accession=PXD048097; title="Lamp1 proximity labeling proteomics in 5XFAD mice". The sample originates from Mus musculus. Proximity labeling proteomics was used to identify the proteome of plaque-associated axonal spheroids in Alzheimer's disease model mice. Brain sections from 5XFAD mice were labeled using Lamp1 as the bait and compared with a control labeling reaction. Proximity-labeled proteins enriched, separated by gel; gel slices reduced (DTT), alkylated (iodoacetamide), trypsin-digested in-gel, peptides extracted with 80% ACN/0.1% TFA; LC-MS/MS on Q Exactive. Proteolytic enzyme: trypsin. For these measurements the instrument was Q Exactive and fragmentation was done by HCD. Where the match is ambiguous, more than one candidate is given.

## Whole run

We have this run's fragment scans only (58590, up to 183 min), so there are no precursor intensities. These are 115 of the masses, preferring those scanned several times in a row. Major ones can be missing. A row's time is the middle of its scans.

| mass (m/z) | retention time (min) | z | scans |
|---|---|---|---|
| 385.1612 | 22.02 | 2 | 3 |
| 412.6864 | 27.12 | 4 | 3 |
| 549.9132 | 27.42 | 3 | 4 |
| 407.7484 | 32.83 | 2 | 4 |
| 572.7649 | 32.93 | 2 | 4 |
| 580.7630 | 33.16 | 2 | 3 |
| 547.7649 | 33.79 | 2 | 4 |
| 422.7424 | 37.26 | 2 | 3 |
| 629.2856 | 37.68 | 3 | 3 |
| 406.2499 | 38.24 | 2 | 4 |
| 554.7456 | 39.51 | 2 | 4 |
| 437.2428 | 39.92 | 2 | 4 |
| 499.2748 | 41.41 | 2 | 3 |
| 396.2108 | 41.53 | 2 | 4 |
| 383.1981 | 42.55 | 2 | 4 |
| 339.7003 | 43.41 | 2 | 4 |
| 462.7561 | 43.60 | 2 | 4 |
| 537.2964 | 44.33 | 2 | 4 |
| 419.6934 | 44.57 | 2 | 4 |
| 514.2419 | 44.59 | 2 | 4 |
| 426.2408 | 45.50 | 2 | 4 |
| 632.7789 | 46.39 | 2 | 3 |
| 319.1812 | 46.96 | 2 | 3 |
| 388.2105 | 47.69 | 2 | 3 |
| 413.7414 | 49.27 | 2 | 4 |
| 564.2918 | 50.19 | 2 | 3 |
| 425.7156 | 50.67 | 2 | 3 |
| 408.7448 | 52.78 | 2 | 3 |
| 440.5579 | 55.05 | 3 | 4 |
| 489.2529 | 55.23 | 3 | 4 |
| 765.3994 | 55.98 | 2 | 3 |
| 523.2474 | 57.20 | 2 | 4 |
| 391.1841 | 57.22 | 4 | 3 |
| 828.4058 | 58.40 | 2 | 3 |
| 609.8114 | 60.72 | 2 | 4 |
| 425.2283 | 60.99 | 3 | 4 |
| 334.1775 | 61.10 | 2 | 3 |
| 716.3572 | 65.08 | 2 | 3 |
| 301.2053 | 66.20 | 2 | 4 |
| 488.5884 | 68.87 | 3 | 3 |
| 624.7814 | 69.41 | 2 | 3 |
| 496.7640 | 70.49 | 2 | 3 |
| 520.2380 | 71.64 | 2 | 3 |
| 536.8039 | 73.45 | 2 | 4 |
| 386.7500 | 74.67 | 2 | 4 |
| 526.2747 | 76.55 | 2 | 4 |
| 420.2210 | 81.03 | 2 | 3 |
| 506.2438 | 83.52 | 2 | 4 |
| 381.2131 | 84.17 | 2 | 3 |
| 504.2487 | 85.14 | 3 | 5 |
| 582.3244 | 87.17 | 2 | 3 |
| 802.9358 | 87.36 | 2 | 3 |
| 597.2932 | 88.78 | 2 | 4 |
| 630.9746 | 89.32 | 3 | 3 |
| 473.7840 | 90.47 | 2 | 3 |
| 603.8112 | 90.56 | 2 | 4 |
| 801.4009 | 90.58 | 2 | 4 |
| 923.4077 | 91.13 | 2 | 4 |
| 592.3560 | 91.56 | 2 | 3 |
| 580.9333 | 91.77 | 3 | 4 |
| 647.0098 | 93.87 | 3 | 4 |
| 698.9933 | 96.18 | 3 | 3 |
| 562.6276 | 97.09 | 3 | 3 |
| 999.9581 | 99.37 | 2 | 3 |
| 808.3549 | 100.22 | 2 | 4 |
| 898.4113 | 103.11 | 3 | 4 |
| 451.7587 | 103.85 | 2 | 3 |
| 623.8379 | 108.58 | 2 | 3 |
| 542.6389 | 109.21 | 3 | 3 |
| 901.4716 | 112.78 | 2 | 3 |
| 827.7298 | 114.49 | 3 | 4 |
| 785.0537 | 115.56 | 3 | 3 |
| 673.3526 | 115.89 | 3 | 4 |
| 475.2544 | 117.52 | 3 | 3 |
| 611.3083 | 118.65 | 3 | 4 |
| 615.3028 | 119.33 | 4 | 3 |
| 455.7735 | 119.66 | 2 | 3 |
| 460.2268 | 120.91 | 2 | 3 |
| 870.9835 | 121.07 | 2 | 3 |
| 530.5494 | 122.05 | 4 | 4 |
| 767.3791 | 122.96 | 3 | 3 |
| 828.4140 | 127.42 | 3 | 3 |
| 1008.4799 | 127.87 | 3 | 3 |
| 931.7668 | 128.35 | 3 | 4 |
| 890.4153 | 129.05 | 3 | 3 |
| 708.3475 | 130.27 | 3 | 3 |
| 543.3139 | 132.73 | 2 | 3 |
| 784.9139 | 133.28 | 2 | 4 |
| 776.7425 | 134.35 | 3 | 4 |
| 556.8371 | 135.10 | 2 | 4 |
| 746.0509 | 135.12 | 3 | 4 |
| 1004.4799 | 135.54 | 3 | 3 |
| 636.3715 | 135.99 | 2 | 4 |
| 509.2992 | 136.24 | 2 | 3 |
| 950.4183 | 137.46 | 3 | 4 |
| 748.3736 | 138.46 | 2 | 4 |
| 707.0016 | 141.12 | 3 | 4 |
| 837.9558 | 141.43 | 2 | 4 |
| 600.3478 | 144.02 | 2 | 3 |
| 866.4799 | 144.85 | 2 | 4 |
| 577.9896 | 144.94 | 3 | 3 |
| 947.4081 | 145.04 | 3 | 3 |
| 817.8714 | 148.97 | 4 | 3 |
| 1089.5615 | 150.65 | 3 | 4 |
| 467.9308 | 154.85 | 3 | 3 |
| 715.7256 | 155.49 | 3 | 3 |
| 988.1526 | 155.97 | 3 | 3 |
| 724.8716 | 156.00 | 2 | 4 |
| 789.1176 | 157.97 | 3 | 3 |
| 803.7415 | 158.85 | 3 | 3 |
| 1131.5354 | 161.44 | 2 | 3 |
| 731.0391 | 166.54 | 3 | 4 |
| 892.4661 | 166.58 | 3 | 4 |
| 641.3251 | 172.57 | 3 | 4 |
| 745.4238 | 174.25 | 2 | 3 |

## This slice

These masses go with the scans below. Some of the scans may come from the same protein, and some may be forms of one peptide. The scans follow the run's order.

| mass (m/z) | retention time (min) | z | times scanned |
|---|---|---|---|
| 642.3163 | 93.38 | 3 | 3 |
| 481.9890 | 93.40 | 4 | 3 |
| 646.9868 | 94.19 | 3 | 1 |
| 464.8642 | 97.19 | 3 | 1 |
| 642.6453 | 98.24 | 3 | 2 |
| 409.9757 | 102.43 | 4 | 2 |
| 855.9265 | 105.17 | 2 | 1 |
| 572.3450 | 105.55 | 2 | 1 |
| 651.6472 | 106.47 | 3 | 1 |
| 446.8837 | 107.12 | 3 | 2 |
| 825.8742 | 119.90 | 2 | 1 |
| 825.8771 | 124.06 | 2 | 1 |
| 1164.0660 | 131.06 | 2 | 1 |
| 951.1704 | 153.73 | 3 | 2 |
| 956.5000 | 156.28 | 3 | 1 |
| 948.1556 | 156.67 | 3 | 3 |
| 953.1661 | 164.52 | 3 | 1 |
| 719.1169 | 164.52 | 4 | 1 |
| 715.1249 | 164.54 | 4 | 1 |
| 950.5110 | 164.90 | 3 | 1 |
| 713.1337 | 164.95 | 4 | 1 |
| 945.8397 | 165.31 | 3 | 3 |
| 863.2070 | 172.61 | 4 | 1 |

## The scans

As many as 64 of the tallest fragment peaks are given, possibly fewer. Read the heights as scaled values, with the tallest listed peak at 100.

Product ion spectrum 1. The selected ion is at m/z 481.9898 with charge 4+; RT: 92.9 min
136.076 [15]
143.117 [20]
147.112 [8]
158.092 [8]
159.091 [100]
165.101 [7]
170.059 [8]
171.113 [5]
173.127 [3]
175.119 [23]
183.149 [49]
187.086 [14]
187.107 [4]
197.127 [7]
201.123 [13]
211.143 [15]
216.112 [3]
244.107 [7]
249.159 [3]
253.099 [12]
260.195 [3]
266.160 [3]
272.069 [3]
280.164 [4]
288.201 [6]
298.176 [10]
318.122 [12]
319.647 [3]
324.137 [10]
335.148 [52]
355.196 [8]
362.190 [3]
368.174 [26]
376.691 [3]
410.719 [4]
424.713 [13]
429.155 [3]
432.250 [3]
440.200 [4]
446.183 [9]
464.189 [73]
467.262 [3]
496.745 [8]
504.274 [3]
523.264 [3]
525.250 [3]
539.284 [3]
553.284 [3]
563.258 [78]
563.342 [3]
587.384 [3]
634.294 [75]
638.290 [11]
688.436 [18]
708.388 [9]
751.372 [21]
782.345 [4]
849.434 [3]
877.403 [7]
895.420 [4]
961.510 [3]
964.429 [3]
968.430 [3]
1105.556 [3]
Call: HKQEDIPISGWAVEC(cam)R, probability 99%
From: Propionyl-CoA carboxylase alpha chain, mitochondrial (Pcca, Q91ZA3)
Fragment assignments:
175.119  y1
335.148  y2
464.189  y3
563.258  y4
634.294  y5
877.403  y7
964.429  y8
266.160  b2
523.264  b4
638.290  b5
319.647  b5(2+)
751.372  b6
424.713  b7(2+)
961.510  b8
1105.556  b10
553.284  b10(2+)
158.092  y1-NH3
318.122  y2-NH3
446.183  y3-H2O
143.117  int. AV-CO
171.113  int. AV
173.127  int. IS-CO
183.149  int. IP-CO
201.123  int. IS
211.143  int. IP
216.112  int. GW-CO
244.107  int. GW
280.164  int. PIS-H2O
298.176  int. PIS
355.196  int. PISG
159.091  W immonium

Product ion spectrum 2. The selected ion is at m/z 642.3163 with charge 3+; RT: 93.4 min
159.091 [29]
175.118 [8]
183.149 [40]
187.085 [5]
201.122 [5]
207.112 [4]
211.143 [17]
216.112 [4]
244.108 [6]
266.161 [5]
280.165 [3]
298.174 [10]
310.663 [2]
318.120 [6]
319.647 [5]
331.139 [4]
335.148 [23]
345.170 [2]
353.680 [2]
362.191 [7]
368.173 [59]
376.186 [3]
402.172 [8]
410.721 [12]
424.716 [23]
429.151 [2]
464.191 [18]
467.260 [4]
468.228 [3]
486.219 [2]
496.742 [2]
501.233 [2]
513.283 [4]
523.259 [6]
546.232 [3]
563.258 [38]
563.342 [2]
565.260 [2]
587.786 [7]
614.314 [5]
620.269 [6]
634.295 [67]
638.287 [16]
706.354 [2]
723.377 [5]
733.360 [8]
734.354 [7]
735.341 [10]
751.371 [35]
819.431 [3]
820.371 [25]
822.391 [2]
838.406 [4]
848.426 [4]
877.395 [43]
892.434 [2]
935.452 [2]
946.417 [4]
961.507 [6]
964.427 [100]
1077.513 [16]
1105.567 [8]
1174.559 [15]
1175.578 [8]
Same neutral mass as scan 1, at another charge and at about the same time. Recurring here: that scan's b10, y1, y2, y3, y4, y5, y7 and y8.
Call: HKQEDIPISGWAVEC(cam)R, probability 99%
From: Propionyl-CoA carboxylase alpha chain, mitochondrial (Pcca, Q91ZA3)
Fragment assignments:
175.118  y1
335.148  y2
464.191  y3
563.258  y4
634.295  y5
820.371  y6
877.395  y7
964.427  y8
1077.513  y9
1174.559  y10
587.786  y10(2+)
266.161  b2
523.259  b4
638.287  b5
319.647  b5(2+)
751.371  b6
376.186  b6(2+)
848.426  b7
424.716  b7(2+)
961.507  b8
1105.567  b10
318.120  y2-NH3
546.232  y4-NH3
946.417  y8-H2O
733.360  b6-H2O
723.377  a6
183.149  int. IP-CO
201.122  int. IS
211.143  int. IP
216.112  int. GW-CO
244.108  int. GW
280.165  int. PIS-H2O
298.174  int. PIS
331.139  int. SGW
486.219  int. QEDI
159.091  W immonium

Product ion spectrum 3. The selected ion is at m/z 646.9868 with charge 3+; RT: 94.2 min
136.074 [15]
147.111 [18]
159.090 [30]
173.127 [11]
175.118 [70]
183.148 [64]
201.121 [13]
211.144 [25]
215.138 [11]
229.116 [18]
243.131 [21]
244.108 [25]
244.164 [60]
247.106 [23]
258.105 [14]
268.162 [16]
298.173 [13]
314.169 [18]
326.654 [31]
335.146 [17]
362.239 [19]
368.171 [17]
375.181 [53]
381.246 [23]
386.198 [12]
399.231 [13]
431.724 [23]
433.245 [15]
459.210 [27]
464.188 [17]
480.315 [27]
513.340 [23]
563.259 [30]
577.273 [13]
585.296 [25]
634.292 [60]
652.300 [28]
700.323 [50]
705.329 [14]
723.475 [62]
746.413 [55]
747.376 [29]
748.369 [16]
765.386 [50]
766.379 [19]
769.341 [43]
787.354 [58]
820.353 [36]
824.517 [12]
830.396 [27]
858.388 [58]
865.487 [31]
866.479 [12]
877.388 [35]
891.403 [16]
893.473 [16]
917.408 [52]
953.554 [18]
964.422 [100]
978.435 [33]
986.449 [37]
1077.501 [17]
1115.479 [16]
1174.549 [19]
Against scan 1, this peptide measures about 14.01 Da heavier. Shared peaks include scan 1's y1, y2, y3, y4, y5, y7 and y8. Moved by the same mass, divided by the ion's charge: scan 1's b5 to 652.300, b5(2+) to 326.654, b6 to 765.386, b7(2+) to 431.724.
Call: HK(me)QEDIPISGWAVEC(cam)R, probability 65%; HKQED(me)IPISGWAVEC(cam)R, probability 15%; HKQE(me)DIPISGWAVEC(cam)R, probability 10%
The site of the modification is ambiguous.
From: Propionyl-CoA carboxylase alpha chain, mitochondrial (Pcca, Q91ZA3)
Fragment assignments, assuming the first:
175.118  y1
335.146  y2
464.188  y3
563.259  y4
634.292  y5
877.388  y7
964.422  y8
1077.501  y9
1174.549  y10
830.396  y14(2+)
652.300  b5
326.654  b5(2+)
765.386  b6
431.724  b7(2+)
747.376  b6-H2O
748.369  b6-NH3
298.173  int. PIS
159.090  W immonium

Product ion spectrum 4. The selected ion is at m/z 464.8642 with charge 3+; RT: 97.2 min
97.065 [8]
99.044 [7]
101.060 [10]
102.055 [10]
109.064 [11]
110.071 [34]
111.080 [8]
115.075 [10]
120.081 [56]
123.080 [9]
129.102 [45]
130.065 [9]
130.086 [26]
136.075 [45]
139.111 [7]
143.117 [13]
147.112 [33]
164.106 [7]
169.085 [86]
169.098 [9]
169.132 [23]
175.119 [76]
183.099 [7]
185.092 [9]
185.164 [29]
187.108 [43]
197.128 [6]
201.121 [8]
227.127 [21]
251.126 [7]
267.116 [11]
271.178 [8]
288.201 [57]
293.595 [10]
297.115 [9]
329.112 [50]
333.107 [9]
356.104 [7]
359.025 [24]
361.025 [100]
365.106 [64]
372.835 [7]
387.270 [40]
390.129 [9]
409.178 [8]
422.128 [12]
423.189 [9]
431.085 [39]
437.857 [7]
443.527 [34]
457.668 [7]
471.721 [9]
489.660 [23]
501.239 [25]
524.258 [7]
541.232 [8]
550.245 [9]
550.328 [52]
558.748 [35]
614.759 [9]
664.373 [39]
Call: M(ox)EDALDNYVIR plus a calcium ion in place of two protons (+37.947 Da), site not determined, probability 90%
From: Propionyl-CoA carboxylase alpha chain, mitochondrial (Pcca, Q91ZA3)
Fragment assignments:
175.119  y1
288.201  y2
387.270  y3
550.328  y4
664.373  y5
409.178  y6(2+)
501.239  y8(2+)
558.748  y9(2+)
372.835  y9(3+)
271.178  y2-NH3
550.245  y9-NH3(2+)
614.759  y10-NH3(2+)
443.527  prec-CH4SO(3+)
431.085  int. D(ca)NY
102.055  E immonium
136.075  Y immonium

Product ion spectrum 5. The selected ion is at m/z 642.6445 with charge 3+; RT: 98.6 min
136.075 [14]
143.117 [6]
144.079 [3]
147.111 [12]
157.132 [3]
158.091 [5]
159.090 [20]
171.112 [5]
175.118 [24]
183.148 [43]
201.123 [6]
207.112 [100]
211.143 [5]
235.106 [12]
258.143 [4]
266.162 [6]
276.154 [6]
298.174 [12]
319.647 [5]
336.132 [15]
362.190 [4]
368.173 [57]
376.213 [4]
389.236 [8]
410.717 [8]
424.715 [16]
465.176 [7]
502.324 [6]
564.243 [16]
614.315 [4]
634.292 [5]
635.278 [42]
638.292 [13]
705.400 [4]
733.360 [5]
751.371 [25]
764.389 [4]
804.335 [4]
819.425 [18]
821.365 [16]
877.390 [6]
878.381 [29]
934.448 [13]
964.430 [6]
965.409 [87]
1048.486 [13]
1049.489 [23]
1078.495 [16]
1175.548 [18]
Call: unassigned

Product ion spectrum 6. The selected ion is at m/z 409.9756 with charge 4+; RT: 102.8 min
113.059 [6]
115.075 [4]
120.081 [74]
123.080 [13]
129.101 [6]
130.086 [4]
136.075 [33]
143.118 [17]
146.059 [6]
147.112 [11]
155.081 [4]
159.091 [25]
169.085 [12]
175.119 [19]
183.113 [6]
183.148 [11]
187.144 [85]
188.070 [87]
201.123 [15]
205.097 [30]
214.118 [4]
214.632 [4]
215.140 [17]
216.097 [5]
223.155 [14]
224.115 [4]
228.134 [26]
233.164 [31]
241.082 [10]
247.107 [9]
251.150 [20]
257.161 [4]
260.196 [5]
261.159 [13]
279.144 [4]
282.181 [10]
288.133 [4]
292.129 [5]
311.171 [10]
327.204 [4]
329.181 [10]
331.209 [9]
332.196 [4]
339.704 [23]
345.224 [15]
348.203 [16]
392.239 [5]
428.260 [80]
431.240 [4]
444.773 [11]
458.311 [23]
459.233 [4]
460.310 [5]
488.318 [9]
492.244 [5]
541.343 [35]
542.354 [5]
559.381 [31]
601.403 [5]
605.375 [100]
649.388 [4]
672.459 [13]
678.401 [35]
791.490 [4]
Call: LSQYQEPIHLPGVR, probability 99%
From: Propionyl-CoA carboxylase alpha chain, mitochondrial (Pcca, Q91ZA3)
Fragment assignments:
175.119  y1
331.209  y3
428.260  y4
214.632  y4(2+)
541.343  y5
678.401  y6
339.704  y6(2+)
791.490  y7
444.773  y8(2+)
201.123  b2
329.181  b3
492.244  b4
257.161  y2-NH3
183.113  b2-H2O
311.171  b3-H2O
348.203  int. PIH
136.075  Y immonium

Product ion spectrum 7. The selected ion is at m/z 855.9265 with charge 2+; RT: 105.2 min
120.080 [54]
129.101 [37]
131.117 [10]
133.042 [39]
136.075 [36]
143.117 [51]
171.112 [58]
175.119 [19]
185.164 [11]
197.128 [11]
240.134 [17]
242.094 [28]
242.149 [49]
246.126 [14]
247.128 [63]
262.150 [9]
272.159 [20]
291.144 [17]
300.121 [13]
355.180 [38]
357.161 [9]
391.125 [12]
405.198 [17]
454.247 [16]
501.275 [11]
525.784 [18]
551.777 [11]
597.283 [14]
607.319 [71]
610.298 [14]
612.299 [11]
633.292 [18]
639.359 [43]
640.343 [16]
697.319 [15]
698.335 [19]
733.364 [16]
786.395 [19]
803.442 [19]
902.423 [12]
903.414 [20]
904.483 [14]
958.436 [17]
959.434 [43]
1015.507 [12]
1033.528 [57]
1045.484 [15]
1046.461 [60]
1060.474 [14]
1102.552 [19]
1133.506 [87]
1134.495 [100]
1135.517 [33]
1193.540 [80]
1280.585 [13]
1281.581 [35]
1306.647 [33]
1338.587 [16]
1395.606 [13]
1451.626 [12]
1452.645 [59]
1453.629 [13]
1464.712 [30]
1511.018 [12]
Call: LQVEHPVTEC(cam)ITGLD, probability 99%
From: Propionyl-CoA carboxylase alpha chain, mitochondrial (Pcca, Q91ZA3)
Fragment assignments:
247.128  y2
405.198  y4
242.149  b2
607.319  b5
803.442  b7
904.483  b8
1033.528  b9
1193.540  b10
597.283  b10(2+)
1306.647  b11
1464.712  b13
1015.507  b9-H2O
272.159  int. ITG
391.125  int. TEC(cam)
133.042  C(cam) immonium

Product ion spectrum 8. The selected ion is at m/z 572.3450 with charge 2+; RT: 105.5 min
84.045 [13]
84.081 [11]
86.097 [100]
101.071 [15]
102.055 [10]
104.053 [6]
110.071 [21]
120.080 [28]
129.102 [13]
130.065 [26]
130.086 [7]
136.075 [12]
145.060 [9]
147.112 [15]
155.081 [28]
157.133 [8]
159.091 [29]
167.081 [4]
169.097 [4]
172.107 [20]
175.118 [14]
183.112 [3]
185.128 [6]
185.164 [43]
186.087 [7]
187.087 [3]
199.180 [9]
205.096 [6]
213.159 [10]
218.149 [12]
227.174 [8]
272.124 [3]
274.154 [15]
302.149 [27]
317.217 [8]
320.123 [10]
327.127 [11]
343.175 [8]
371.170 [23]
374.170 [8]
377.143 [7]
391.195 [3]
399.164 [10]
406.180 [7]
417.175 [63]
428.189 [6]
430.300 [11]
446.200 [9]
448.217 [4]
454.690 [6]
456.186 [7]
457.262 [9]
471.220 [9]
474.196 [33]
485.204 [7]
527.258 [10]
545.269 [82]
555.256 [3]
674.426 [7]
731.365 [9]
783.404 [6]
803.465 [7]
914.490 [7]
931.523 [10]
Call: LVQEMILVAK, probability 95%
From: Propionyl-CoA carboxylase alpha chain, mitochondrial (Pcca, Q91ZA3)
Fragment assignments:
147.112  y1
218.149  y2
317.217  y3
430.300  y4
674.426  y6
803.465  y7
931.523  y8
213.159  b2
129.102  y1-H2O
130.086  y1-NH3
914.490  y8-NH3
457.262  y8-H2O(2+)
185.164  a2
374.170  int. EMI
84.045  E-H2O immonium
84.081  K-NH3 immonium
86.097  L/I immonium
101.071  Q immonium
102.055  E immonium
104.053  M immonium

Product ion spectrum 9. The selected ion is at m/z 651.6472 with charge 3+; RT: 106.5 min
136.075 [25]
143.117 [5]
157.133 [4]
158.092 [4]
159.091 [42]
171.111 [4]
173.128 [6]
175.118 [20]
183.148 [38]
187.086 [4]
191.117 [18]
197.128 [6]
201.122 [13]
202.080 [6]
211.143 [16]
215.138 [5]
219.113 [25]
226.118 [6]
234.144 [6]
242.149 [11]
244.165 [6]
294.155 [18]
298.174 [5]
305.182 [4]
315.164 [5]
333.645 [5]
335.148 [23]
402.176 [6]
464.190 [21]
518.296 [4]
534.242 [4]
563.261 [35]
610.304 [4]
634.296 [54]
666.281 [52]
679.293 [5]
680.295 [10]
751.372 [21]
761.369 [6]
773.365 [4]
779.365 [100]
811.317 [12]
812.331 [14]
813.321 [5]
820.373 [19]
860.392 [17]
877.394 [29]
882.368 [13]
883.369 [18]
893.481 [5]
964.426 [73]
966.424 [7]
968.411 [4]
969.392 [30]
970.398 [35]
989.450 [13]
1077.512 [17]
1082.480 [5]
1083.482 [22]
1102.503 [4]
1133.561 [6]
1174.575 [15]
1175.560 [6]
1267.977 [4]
Compared with scan 1, this peptide measures about 27.99 Da heavier. Recurring here: scan 1's y1, y2, y3, y4, y5, y7 and y8. Moved by the same mass, divided by the ion's charge: scan 1's b2 to 294.155, b5 to 666.281, b5(2+) to 333.645, b6 to 779.365, b10 to 1133.561.
Call: HK(fo)QEDIPISGWAVEC(cam)R, probability 85%; (fo)-HKQEDIPISGWAVEC(cam)R, probability 5%
The site of the modification is ambiguous.
From: Propionyl-CoA carboxylase alpha chain, mitochondrial (Pcca, Q91ZA3)
Fragment assignments, assuming the first:
175.118  y1
335.148  y2
464.190  y3
563.261  y4
634.296  y5
820.373  y6
877.394  y7
964.426  y8
1077.512  y9
294.155  b2
666.281  b5
333.645  b5(2+)
779.365  b6
1133.561  b10
158.092  y1-NH3
402.176  y6-NH3(2+)
751.372  a6
143.117  int. AV-CO
171.111  int. AV
173.128  int. IS-CO
183.148  int. IP-CO
201.122  int. IS
211.143  int. IP
298.174  int. PIS
159.091  W immonium

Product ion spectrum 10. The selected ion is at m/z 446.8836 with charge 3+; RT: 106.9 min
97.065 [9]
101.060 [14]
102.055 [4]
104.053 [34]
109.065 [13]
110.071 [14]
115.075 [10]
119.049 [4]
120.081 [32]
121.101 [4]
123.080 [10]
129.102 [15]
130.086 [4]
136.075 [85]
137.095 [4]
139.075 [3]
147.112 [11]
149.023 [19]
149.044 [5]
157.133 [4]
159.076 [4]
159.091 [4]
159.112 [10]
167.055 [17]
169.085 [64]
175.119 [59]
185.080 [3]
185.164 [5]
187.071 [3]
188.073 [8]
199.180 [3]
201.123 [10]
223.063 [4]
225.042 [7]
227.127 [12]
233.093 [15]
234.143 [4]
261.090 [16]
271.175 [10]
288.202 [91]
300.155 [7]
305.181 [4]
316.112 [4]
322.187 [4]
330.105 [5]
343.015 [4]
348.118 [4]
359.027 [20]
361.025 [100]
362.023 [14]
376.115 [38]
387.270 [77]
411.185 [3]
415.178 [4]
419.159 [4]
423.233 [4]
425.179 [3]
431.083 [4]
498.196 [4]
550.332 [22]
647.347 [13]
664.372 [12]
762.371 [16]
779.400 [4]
Against scan 4, this peptide measures about 53.94 Da lighter. The peaks in common include that scan's y1, y2, y3, y4 and y5.
Call: MEDALDNYVIR, probability 99%
From: Propionyl-CoA carboxylase alpha chain, mitochondrial (Pcca, Q91ZA3)
Fragment assignments:
175.119  y1
288.202  y2
387.270  y3
550.332  y4
664.372  y5
779.400  y6
261.090  b2
376.115  b3
271.175  y2-NH3
647.347  y5-NH3
762.371  y6-NH3
233.093  a2
348.118  a3
159.076  int. DA-CO
187.071  int. DA
300.155  int. DAL
316.112  int. EDA
415.178  int. DALD
102.055  E immonium
104.053  M immonium
136.075  Y immonium

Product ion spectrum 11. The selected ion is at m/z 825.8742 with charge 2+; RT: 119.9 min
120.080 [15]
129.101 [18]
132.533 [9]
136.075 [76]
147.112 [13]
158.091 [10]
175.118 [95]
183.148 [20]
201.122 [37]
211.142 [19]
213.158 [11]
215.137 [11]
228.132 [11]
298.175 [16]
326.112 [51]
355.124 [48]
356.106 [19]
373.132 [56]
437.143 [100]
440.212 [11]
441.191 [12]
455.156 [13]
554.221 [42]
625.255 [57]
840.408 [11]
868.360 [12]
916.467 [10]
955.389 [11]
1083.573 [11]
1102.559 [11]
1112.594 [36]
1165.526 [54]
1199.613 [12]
Call: QEDIPISGWAVEC(triox)R, probability 90%
From: Propionyl-CoA carboxylase alpha chain, mitochondrial (Pcca, Q91ZA3)
Fragment assignments:
175.118  y1
326.112  y2
455.156  y3
554.221  y4
625.255  y5
868.360  y7
955.389  y8
1165.526  y10
373.132  b3
840.408  b8
158.091  y1-NH3
437.143  y3-H2O
355.124  b3-H2O
356.106  b3-NH3
183.148  int. IP-CO
201.122  int. IS
211.142  int. IP
298.175  int. PIS

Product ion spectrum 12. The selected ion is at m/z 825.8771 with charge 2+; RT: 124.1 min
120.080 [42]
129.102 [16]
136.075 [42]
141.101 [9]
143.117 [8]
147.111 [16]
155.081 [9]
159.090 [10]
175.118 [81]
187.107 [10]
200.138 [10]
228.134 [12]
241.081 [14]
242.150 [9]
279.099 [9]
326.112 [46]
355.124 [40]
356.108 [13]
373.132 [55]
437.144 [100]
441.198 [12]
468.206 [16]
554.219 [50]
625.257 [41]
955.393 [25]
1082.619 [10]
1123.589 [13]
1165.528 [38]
The same precursor as scan 11, but 4 min later. The peaks in common include scan 11's b3, y1, y2, y4, y5, y8 and y10.
Call: QEDIPISGWAVEC(triox)R, probability 90%
From: Propionyl-CoA carboxylase alpha chain, mitochondrial (Pcca, Q91ZA3)
Fragment assignments:
175.118  y1
326.112  y2
554.219  y4
625.257  y5
955.393  y8
1165.528  y10
373.132  b3
437.144  y3-H2O
241.081  b2-NH3
355.124  b3-H2O
356.108  b3-NH3
468.206  b4-H2O
159.090  W immonium

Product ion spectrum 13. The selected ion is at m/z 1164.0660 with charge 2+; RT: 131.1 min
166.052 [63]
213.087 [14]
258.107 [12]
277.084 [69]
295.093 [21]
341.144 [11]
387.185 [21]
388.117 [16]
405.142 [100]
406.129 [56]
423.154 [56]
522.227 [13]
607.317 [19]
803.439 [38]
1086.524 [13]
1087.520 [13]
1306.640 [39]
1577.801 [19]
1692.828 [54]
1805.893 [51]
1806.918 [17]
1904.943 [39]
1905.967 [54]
Relative to scan 7, the neutral mass is about 616.28 Da heavier. Shared peaks include that scan's b5, b7 and b11.
Call: LQVEHPVTEC(cam)ITGLDLVQEM(ox), probability 90%
From: Propionyl-CoA carboxylase alpha chain, mitochondrial (Pcca, Q91ZA3)
Fragment assignments:
166.052  y1
295.093  y2
423.154  y3
522.227  y4
607.317  b5
803.439  b7
1306.640  b11
1577.801  b14
1692.828  b15
1805.893  b16
1904.943  b17
277.084  y2-H2O
405.142  y3-H2O
406.129  y3-NH3
258.107  int. QE
387.185  int. TGLD

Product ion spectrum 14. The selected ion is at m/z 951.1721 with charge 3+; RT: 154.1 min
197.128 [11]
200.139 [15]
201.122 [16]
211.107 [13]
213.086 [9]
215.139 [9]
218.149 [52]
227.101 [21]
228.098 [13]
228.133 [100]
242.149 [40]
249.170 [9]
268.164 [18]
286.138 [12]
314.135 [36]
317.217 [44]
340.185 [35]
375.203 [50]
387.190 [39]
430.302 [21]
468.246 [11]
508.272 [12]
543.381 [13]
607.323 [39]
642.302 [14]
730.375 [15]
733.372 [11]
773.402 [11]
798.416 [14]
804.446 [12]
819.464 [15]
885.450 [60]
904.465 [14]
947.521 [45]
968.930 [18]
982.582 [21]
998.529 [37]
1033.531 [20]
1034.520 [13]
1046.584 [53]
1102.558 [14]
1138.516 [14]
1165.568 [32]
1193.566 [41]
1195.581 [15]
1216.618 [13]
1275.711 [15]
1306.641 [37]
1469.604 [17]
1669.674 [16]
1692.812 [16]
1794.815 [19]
Relative to scan 13, the neutral mass is about 524.38 Da heavier. Shared peaks include that scan's b5, b11 and b15. Moved by the same mass: that scan's y2 to 819.464 (y7 here), y3 to 947.521 (y8 here), y4 to 1046.584 (y9 here).
Call: LQVEHPVTEC(cam)ITGLDLVQEM(ox)ILVAK, probability 99%
From: Propionyl-CoA carboxylase alpha chain, mitochondrial (Pcca, Q91ZA3)
Fragment assignments:
218.149  y2
317.217  y3
430.302  y4
543.381  y5
819.464  y7
947.521  y8
1046.584  y9
242.149  b2
607.323  b5
1033.531  b9
1193.566  b10
1306.641  b11
1692.812  b15
200.139  y2-H2O
201.122  y2-NH3
1165.568  a10
286.138  int. GLD

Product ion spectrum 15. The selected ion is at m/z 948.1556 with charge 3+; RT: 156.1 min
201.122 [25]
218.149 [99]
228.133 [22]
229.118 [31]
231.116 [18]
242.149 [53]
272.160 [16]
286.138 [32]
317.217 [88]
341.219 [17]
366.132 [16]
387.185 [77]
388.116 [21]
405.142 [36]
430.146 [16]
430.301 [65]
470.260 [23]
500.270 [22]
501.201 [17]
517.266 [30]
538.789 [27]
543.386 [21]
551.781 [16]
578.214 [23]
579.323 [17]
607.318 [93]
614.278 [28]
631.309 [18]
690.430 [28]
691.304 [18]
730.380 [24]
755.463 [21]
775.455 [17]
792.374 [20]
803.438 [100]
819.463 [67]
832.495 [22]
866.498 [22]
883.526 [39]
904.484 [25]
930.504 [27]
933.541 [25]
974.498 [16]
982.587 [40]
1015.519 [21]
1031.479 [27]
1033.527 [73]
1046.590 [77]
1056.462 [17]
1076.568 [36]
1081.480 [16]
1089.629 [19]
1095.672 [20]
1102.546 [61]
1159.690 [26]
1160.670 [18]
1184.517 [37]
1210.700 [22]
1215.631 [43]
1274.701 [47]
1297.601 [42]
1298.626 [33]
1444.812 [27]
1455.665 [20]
Relative to scan 14, the neutral mass is about 9.05 Da lighter. Recurring here: that scan's b5, b9, y2, y3, y4, y5, y7 and y9. Moved by the same mass: scan 14's b10 to 1184.517, b11 to 1297.601.
Call: LQVEHPVTEC(triox)ITGLDLVQEM(ox)ILVAK, probability 90%
From: Propionyl-CoA carboxylase alpha chain, mitochondrial (Pcca, Q91ZA3)
Fragment assignments:
218.149  y2
317.217  y3
430.301  y4
543.386  y5
690.430  y6
819.463  y7
1046.590  y9
1274.701  y11
1444.812  y13
242.149  b2
341.219  b3
470.260  b4
607.318  b5
803.438  b7
904.484  b8
1033.527  b9
517.266  b9(2+)
1184.517  b10
1297.601  b11
1455.665  b13
201.122  y2-NH3
755.463  y7-CH4SO
883.526  y8-CH4SO
930.504  y8-NH3
982.587  y9-CH4SO
1095.672  y10-CH4SO
1210.700  y11-CH4SO
1015.519  b9-H2O
579.323  a5
228.133  int. QV
229.118  int. VE
272.160  int. ITG
286.138  int. GLD
366.132  int. C(triox)IT
387.185  int. TGLD
405.142  int. QEM(ox)
578.214  int. PVTEC(triox)

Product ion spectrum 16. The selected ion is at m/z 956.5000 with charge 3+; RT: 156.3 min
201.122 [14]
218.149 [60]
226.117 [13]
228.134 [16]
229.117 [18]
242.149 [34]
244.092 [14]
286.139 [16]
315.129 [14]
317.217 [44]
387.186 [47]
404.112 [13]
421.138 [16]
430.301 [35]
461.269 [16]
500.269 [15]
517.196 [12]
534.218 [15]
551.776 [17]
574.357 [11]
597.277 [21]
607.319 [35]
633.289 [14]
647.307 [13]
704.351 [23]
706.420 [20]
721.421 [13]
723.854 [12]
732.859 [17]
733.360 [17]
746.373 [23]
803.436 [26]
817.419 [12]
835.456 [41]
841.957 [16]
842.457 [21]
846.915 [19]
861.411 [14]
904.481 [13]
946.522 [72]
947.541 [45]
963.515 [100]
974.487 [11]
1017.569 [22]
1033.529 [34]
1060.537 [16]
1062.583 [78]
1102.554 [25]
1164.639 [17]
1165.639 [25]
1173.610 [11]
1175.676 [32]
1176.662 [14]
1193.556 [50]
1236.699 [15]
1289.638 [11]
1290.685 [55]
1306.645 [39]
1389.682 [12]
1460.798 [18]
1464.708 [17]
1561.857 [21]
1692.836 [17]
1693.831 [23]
Against scan 14, this peptide measures about 15.98 Da heavier. Recurring here: scan 14's b5, b9, b10, b11, b15, y2, y3 and y4. Shifted by that mass: that scan's y7 to 835.456, y8 to 963.515, y9 to 1062.583.
Call: LQVEHPVTEC(cam)ITGLDLVQEM(diox)ILVAK, probability 85%
From: Propionyl-CoA carboxylase alpha chain, mitochondrial (Pcca, Q91ZA3)
Fragment assignments:
218.149  y2
317.217  y3
430.301  y4
706.420  y6
835.456  y7
963.515  y8
1062.583  y9
1175.676  y10
1290.685  y11
1460.798  y13
1561.857  y14
242.149  b2
607.319  b5
803.436  b7
904.481  b8
1033.529  b9
1193.556  b10
597.277  b10(2+)
1306.645  b11
704.351  b12(2+)
1464.708  b13
732.859  b13(2+)
1692.836  b15
846.915  b15(2+)
201.122  y2-NH3
1389.682  b12-H2O
723.854  b13-H2O(2+)
228.134  int. QV
229.117  int. VE
286.139  int. GLD
387.186  int. TGLD
421.138  int. QEM(diox)
534.218  int. QEM(diox)I
733.360  b13(2+) iso1
1693.831  b15 iso1

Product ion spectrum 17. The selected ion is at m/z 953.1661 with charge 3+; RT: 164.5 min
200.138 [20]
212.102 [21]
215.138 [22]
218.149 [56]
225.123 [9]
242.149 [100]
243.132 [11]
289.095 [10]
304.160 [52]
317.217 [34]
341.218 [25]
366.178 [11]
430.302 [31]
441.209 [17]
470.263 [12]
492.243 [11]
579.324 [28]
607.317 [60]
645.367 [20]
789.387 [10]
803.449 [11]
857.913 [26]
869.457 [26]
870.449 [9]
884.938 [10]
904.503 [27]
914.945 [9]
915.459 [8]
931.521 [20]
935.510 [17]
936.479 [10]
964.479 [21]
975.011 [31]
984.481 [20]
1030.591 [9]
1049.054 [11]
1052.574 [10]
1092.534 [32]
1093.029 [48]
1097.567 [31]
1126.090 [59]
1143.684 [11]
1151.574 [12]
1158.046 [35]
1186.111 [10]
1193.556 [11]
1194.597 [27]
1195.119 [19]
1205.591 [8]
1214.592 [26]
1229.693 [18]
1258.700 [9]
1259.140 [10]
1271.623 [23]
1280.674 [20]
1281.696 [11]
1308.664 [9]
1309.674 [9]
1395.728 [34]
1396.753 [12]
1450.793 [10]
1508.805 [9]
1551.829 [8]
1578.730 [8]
Against scan 14, this peptide measures about 5.98 Da heavier. Shared peaks include scan 14's b2, b5, b10, y2, y3 and y4.
Call: LQVEHPVTEC(cam)ITGLDLVQEMILVAK with a sodium ion in place of a proton (+21.982 Da); the site is not settled, probability 90%
From: Propionyl-CoA carboxylase alpha chain, mitochondrial (Pcca, Q91ZA3)
Fragment assignments:
218.149  y2
317.217  y3
430.302  y4
931.521  y8
1030.591  y9
1143.684  y10
1280.674  y11
1450.793  y13
1551.829  y14
1126.090  y20(2+)
1194.597  y21(2+)
1259.140  y22(2+)
1308.664  y23(2+)
242.149  b2
341.218  b3
470.263  b4
607.317  b5
304.160  b5(2+)
803.449  b7
904.503  b8
1193.556  b10
857.913  b15(2+)
1092.534  b19(2+)
1158.046  b20(2+)
1214.592  b21(2+)
200.138  y2-H2O
1186.111  y21-NH3(2+)
225.123  b2-NH3
1205.591  b21-H2O(2+)
579.324  a5
215.138  int. IT
366.178  int. VEH
1093.029  b19(2+) iso1

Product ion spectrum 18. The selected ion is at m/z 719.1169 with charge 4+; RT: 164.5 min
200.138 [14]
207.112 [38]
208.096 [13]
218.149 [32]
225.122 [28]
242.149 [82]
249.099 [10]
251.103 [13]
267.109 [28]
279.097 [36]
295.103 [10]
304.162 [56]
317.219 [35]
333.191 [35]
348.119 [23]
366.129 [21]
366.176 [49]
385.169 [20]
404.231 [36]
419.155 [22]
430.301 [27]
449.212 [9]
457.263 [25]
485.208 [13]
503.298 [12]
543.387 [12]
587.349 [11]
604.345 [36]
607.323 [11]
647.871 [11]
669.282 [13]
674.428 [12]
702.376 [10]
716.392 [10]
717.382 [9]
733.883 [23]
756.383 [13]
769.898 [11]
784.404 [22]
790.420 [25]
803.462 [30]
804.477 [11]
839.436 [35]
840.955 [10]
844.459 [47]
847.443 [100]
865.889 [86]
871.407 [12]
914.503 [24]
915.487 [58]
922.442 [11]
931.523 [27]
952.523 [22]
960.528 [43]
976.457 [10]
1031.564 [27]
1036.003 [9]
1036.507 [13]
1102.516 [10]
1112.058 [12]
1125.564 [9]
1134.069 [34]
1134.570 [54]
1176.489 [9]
Relative to scan 16, the neutral mass is about 5.96 Da heavier. Recurring here: that scan's b2, b5, y2, y3 and y4.
Call: LQVEHPVTEC(cam)ITGLDLVQEMILVAK, carrying a calcium ion in place of two protons (+37.947 Da) at an undetermined site, probability 90%
From: Propionyl-CoA carboxylase alpha chain, mitochondrial (Pcca, Q91ZA3)
Fragment assignments:
218.149  y2
317.219  y3
430.301  y4
543.387  y5
674.428  y6
803.462  y7
931.523  y8
733.883  y13(2+)
784.404  y14(2+)
840.955  y15(2+)
1134.069  y20(2+)
242.149  b2
607.323  b5
304.162  b5(2+)
865.889  b15(2+)
922.442  b16(2+)
1036.003  b18(2+)
200.138  y2-H2O
914.503  y8-NH3
457.263  y8-H2O(2+)
1125.564  y20-NH3(2+)
225.122  b2-NH3
366.176  int. VEH
1036.507  b18(2+) iso1
1134.570  y20(2+) iso1

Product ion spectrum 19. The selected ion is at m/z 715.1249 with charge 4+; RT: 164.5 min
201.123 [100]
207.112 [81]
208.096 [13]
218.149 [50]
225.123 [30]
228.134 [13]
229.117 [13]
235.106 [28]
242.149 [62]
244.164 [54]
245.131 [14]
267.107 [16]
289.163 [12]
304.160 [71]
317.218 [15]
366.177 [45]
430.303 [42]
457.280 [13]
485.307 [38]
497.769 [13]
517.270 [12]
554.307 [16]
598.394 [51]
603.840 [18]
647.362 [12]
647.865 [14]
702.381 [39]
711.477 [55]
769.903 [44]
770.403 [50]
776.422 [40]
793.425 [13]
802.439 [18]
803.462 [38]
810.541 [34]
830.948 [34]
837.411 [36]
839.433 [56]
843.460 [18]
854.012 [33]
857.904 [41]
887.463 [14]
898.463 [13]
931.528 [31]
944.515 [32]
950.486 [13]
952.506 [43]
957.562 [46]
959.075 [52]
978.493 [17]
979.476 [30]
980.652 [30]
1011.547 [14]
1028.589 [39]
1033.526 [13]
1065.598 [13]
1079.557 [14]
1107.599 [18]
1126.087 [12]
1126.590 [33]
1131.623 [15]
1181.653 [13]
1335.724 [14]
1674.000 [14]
Call: LQVEHPVTEC(cam)ITGLDLVQEMILVAK, carrying a sodium ion in place of a proton (+21.982 Da) at an undetermined site, probability 40%
From: Propionyl-CoA carboxylase alpha chain, mitochondrial (Pcca, Q91ZA3), if the peptide is right
Fragment assignments:
218.149  y2
317.218  y3
430.303  y4
803.462  y7
931.528  y8
776.422  y14(2+)
1126.087  y20(2+)
242.149  b2
304.160  b5(2+)
1033.526  b9
517.270  b9(2+)
857.904  b15(2+)
201.123  y2-NH3
225.123  b2-NH3
887.463  b8-NH3
366.177  int. VEH
457.280  int. MILV

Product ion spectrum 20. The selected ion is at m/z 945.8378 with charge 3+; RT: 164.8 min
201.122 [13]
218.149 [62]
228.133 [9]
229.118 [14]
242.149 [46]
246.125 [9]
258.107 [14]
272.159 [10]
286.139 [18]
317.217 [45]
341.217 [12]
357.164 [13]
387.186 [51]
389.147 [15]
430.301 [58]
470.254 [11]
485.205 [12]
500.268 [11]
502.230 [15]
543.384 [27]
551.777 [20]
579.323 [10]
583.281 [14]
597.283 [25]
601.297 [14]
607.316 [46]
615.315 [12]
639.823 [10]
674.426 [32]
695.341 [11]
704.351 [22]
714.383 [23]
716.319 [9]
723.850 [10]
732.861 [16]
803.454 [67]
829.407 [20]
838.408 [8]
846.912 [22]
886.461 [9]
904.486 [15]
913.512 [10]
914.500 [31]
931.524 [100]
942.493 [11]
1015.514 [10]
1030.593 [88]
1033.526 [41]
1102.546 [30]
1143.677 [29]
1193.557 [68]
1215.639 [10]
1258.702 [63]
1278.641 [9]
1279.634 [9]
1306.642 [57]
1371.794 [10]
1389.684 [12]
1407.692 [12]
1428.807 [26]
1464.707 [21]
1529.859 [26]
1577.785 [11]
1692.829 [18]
Compared with scan 14, this peptide measures about 16.00 Da lighter. Recurring here: scan 14's b9, b10, b11, b15, y2, y3, y4 and y5. Shifted by that mass: scan 14's y8 to 931.524, y9 to 1030.593.
Call: LQVEHPVTEC(cam)ITGLDLVQEMILVAK, probability 99%
From: Propionyl-CoA carboxylase alpha chain, mitochondrial (Pcca, Q91ZA3)
Fragment assignments:
218.149  y2
317.217  y3
430.301  y4
543.384  y5
674.426  y6
931.524  y8
1030.593  y9
1143.677  y10
1258.702  y11
1371.794  y12
1428.807  y13
1529.859  y14
242.149  b2
341.217  b3
470.254  b4
607.316  b5
904.486  b8
1033.526  b9
1193.557  b10
597.283  b10(2+)
1306.642  b11
1407.692  b12
704.351  b12(2+)
1464.707  b13
732.861  b13(2+)
1577.785  b14
1692.829  b15
846.912  b15(2+)
201.122  y2-NH3
913.512  y8-H2O
914.500  y8-NH3
1015.514  b9-H2O
1389.684  b12-H2O
695.341  b12-H2O(2+)
723.850  b13-H2O(2+)
838.408  b15-NH3(2+)
579.323  a5
1278.641  a11
228.133  int. QV
229.118  int. VE
258.107  int. QE
272.159  int. ITG
286.139  int. GLD
387.186  int. TGLD
389.147  int. QEM
502.230  int. QEMI
1279.634  a11 iso1

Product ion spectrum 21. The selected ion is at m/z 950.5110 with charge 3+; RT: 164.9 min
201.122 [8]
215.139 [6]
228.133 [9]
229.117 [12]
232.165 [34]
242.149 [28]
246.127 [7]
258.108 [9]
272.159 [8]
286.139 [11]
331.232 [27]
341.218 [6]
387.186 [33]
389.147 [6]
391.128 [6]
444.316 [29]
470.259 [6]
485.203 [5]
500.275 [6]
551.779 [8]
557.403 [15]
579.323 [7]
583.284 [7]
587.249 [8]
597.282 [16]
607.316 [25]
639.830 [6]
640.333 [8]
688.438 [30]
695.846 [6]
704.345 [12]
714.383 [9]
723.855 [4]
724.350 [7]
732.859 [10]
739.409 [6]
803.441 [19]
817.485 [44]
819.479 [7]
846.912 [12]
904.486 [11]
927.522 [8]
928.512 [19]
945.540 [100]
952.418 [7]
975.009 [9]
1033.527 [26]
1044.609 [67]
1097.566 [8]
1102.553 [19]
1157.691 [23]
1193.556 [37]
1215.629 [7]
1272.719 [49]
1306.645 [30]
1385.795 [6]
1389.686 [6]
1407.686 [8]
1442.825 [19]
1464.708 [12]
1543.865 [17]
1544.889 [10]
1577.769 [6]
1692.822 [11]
Call: unknown

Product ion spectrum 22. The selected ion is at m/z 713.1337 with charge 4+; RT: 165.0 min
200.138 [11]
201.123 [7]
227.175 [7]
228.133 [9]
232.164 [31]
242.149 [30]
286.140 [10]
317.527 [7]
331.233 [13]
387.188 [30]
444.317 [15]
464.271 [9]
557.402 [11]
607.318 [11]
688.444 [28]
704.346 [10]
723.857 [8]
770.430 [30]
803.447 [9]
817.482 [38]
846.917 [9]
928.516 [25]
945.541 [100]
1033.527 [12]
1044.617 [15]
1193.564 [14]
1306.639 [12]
Call: no confident match

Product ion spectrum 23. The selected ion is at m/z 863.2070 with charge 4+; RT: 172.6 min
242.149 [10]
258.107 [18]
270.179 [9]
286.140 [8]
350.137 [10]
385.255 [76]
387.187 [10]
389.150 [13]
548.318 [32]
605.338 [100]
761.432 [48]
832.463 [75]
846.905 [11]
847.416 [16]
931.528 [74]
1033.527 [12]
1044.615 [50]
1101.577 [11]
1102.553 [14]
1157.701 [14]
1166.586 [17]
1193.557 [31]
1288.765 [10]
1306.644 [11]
Call: LQVEHPVTEC(cam)ITGLDLVQEMILVAK(fo)GYPLR, probability 40%
From: Propionyl-CoA carboxylase alpha chain, mitochondrial (Pcca, Q91ZA3), if the peptide is right
Fragment assignments:
385.255  y3
548.318  y4
605.338  y5
761.432  y6
832.463  y7
931.528  y8
1044.615  y9
1157.701  y10
242.149  b2
1033.527  b9
1193.557  b10
1306.644  b11
846.905  b15(2+)
258.107  int. QE
286.140  int. GLD
387.187  int. TGLD
389.150  int. QEM

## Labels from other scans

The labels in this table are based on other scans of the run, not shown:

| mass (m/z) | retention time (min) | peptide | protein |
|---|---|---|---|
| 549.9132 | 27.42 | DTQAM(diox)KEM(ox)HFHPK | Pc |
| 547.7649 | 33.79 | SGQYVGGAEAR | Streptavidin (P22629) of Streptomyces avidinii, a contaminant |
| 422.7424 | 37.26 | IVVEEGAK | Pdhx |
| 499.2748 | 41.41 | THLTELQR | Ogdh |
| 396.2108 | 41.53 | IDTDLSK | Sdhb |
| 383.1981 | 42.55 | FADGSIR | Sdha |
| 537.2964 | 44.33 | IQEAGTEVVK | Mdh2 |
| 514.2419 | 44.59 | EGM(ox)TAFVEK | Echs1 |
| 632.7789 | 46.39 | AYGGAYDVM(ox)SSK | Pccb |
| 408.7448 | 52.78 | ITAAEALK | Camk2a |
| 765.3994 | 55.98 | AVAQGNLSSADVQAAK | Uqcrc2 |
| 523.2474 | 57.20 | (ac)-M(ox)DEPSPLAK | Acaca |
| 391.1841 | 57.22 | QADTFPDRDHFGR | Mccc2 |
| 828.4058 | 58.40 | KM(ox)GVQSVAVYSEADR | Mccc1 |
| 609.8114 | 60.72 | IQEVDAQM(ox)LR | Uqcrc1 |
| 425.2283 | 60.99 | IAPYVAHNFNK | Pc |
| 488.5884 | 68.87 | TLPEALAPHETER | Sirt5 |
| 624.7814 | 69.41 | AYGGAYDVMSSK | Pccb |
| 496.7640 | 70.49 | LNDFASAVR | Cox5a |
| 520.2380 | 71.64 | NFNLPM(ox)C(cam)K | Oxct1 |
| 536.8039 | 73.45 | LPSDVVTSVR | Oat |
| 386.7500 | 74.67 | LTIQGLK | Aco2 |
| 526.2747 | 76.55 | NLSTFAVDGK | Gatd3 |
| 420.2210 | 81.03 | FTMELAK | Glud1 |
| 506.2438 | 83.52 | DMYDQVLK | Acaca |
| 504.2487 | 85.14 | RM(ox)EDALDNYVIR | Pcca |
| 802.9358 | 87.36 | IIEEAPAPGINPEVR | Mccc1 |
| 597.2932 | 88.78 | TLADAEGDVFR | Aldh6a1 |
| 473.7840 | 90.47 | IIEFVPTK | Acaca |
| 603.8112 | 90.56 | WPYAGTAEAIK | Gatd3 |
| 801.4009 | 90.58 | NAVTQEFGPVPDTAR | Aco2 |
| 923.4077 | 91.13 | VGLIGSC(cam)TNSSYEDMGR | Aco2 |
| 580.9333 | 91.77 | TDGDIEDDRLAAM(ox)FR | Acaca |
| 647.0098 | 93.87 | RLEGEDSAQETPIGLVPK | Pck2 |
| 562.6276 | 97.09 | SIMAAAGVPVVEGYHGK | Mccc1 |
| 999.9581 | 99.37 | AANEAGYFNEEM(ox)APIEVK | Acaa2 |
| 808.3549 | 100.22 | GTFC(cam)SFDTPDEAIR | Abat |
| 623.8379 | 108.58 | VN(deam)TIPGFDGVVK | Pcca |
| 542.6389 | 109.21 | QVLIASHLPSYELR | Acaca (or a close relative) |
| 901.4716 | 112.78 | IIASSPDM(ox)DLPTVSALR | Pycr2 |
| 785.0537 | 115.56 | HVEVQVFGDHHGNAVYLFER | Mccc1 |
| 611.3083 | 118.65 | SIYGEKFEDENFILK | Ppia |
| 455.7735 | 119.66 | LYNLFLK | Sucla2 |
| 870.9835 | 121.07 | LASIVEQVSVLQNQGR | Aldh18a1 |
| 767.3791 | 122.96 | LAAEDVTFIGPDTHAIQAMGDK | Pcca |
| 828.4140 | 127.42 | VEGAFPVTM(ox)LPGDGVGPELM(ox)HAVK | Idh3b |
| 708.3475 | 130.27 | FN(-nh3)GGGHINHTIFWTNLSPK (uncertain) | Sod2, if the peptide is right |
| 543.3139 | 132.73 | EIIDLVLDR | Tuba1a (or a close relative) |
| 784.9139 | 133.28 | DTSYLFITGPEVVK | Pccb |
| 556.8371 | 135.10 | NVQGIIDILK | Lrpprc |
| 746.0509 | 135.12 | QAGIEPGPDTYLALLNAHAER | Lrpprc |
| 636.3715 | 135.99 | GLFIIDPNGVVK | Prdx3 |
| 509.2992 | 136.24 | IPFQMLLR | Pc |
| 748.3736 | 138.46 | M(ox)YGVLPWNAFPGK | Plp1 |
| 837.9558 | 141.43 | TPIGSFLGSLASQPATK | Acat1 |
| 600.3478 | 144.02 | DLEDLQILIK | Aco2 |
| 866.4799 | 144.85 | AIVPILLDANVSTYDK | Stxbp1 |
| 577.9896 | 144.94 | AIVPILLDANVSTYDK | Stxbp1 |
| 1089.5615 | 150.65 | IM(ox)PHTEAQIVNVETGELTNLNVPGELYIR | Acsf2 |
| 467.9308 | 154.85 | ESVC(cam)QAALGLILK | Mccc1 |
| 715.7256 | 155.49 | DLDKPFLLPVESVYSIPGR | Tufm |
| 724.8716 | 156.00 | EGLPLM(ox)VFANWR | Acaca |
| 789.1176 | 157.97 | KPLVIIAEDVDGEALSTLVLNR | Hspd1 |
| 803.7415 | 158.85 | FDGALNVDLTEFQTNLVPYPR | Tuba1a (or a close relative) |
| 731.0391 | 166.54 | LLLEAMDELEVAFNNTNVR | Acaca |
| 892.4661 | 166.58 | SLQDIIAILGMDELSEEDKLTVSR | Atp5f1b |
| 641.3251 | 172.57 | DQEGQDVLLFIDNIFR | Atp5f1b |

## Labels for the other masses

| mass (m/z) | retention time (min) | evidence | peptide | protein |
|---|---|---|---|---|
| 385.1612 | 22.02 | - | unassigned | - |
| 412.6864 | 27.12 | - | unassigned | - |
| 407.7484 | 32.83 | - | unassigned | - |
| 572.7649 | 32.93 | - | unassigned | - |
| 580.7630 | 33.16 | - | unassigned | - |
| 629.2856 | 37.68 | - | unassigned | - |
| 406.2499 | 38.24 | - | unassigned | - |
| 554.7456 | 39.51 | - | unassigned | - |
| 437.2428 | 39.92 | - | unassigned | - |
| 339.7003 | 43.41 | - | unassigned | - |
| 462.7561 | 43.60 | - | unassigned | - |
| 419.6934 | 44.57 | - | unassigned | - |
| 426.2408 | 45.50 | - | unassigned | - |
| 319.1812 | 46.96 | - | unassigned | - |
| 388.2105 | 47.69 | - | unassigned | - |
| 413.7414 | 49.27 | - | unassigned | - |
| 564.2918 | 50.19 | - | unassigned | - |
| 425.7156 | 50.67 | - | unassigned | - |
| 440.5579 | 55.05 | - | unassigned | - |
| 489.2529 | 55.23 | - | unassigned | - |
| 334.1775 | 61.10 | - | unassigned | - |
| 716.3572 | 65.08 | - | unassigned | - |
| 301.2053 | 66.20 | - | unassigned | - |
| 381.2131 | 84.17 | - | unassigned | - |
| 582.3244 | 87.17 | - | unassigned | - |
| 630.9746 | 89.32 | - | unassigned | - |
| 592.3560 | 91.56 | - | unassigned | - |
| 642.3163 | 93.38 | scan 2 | HKQEDIPISGWAVEC(cam)R | Pcca |
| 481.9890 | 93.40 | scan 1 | HKQEDIPISGWAVEC(cam)R | Pcca |
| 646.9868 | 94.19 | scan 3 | HK(me)QEDIPISGWAVEC(cam)R (site uncertain) | Pcca |
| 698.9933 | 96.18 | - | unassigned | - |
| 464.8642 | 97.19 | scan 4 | M(ox)EDALDNYVIR with a calcium ion in place of two protons (+37.947 Da); the site is not settled | Pcca |
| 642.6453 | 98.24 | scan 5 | unassigned | - |
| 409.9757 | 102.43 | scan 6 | LSQYQEPIHLPGVR | Pcca |
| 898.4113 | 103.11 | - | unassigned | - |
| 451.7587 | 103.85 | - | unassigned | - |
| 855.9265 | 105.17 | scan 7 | LQVEHPVTEC(cam)ITGLD | Pcca |
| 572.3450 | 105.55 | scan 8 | LVQEMILVAK | Pcca |
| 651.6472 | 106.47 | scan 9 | HK(fo)QEDIPISGWAVEC(cam)R (site uncertain) | Pcca |
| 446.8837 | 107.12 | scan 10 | MEDALDNYVIR | Pcca |
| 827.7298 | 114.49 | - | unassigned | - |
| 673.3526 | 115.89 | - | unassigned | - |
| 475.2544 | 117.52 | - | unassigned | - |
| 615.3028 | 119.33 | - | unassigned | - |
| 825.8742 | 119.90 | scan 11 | QEDIPISGWAVEC(triox)R | Pcca |
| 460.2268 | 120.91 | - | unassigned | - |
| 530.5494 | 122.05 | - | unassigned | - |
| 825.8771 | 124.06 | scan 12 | QEDIPISGWAVEC(triox)R | Pcca |
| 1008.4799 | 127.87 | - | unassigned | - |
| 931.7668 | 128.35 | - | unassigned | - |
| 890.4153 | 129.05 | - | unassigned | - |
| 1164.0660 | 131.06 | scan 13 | LQVEHPVTEC(cam)ITGLDLVQEM(ox) | Pcca |
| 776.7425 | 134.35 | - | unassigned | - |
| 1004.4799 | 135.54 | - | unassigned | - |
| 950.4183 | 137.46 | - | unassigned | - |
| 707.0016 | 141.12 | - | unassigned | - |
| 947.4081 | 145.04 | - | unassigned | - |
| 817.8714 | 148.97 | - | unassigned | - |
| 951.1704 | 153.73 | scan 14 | LQVEHPVTEC(cam)ITGLDLVQEM(ox)ILVAK | Pcca |
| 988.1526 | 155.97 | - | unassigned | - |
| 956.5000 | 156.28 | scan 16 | LQVEHPVTEC(cam)ITGLDLVQEM(diox)ILVAK | Pcca |
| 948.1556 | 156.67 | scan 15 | LQVEHPVTEC(triox)ITGLDLVQEM(ox)ILVAK | Pcca |
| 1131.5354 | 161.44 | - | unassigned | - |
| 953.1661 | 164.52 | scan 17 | LQVEHPVTEC(cam)ITGLDLVQEMILVAK and a sodium ion in place of a proton (+21.982 Da), position not fixed by the fragments | Pcca |
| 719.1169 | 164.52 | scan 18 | LQVEHPVTEC(cam)ITGLDLVQEMILVAK, carrying a calcium ion in place of two protons (+37.947 Da) at an undetermined site | Pcca |
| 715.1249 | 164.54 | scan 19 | LQVEHPVTEC(cam)ITGLDLVQEMILVAK with a sodium ion in place of a proton (+21.982 Da) (unlocalised) (only a guess) | Pcca, if the peptide is right |
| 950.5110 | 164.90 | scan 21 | unassigned | - |
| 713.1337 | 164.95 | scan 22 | unassigned | - |
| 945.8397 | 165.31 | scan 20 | LQVEHPVTEC(cam)ITGLDLVQEMILVAK | Pcca |
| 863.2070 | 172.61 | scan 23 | LQVEHPVTEC(cam)ITGLDLVQEMILVAK(fo)GYPLR (only a guess) | Pcca, if the peptide is right |
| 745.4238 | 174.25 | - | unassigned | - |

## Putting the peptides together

- Scans 1, 2, 3, 4, 6, 7, 8, 9, 10, 11, 12, 13, 14, 15, 16, 17, 18 and 20: 8 peptides of Propionyl-CoA carboxylase alpha chain, mitochondrial (Pcca, Q91ZA3). These scans cover residues 350-374, 380-395, 413-426 and 462-472 of its 724 residues. Scans 19 and 23 may belong here too.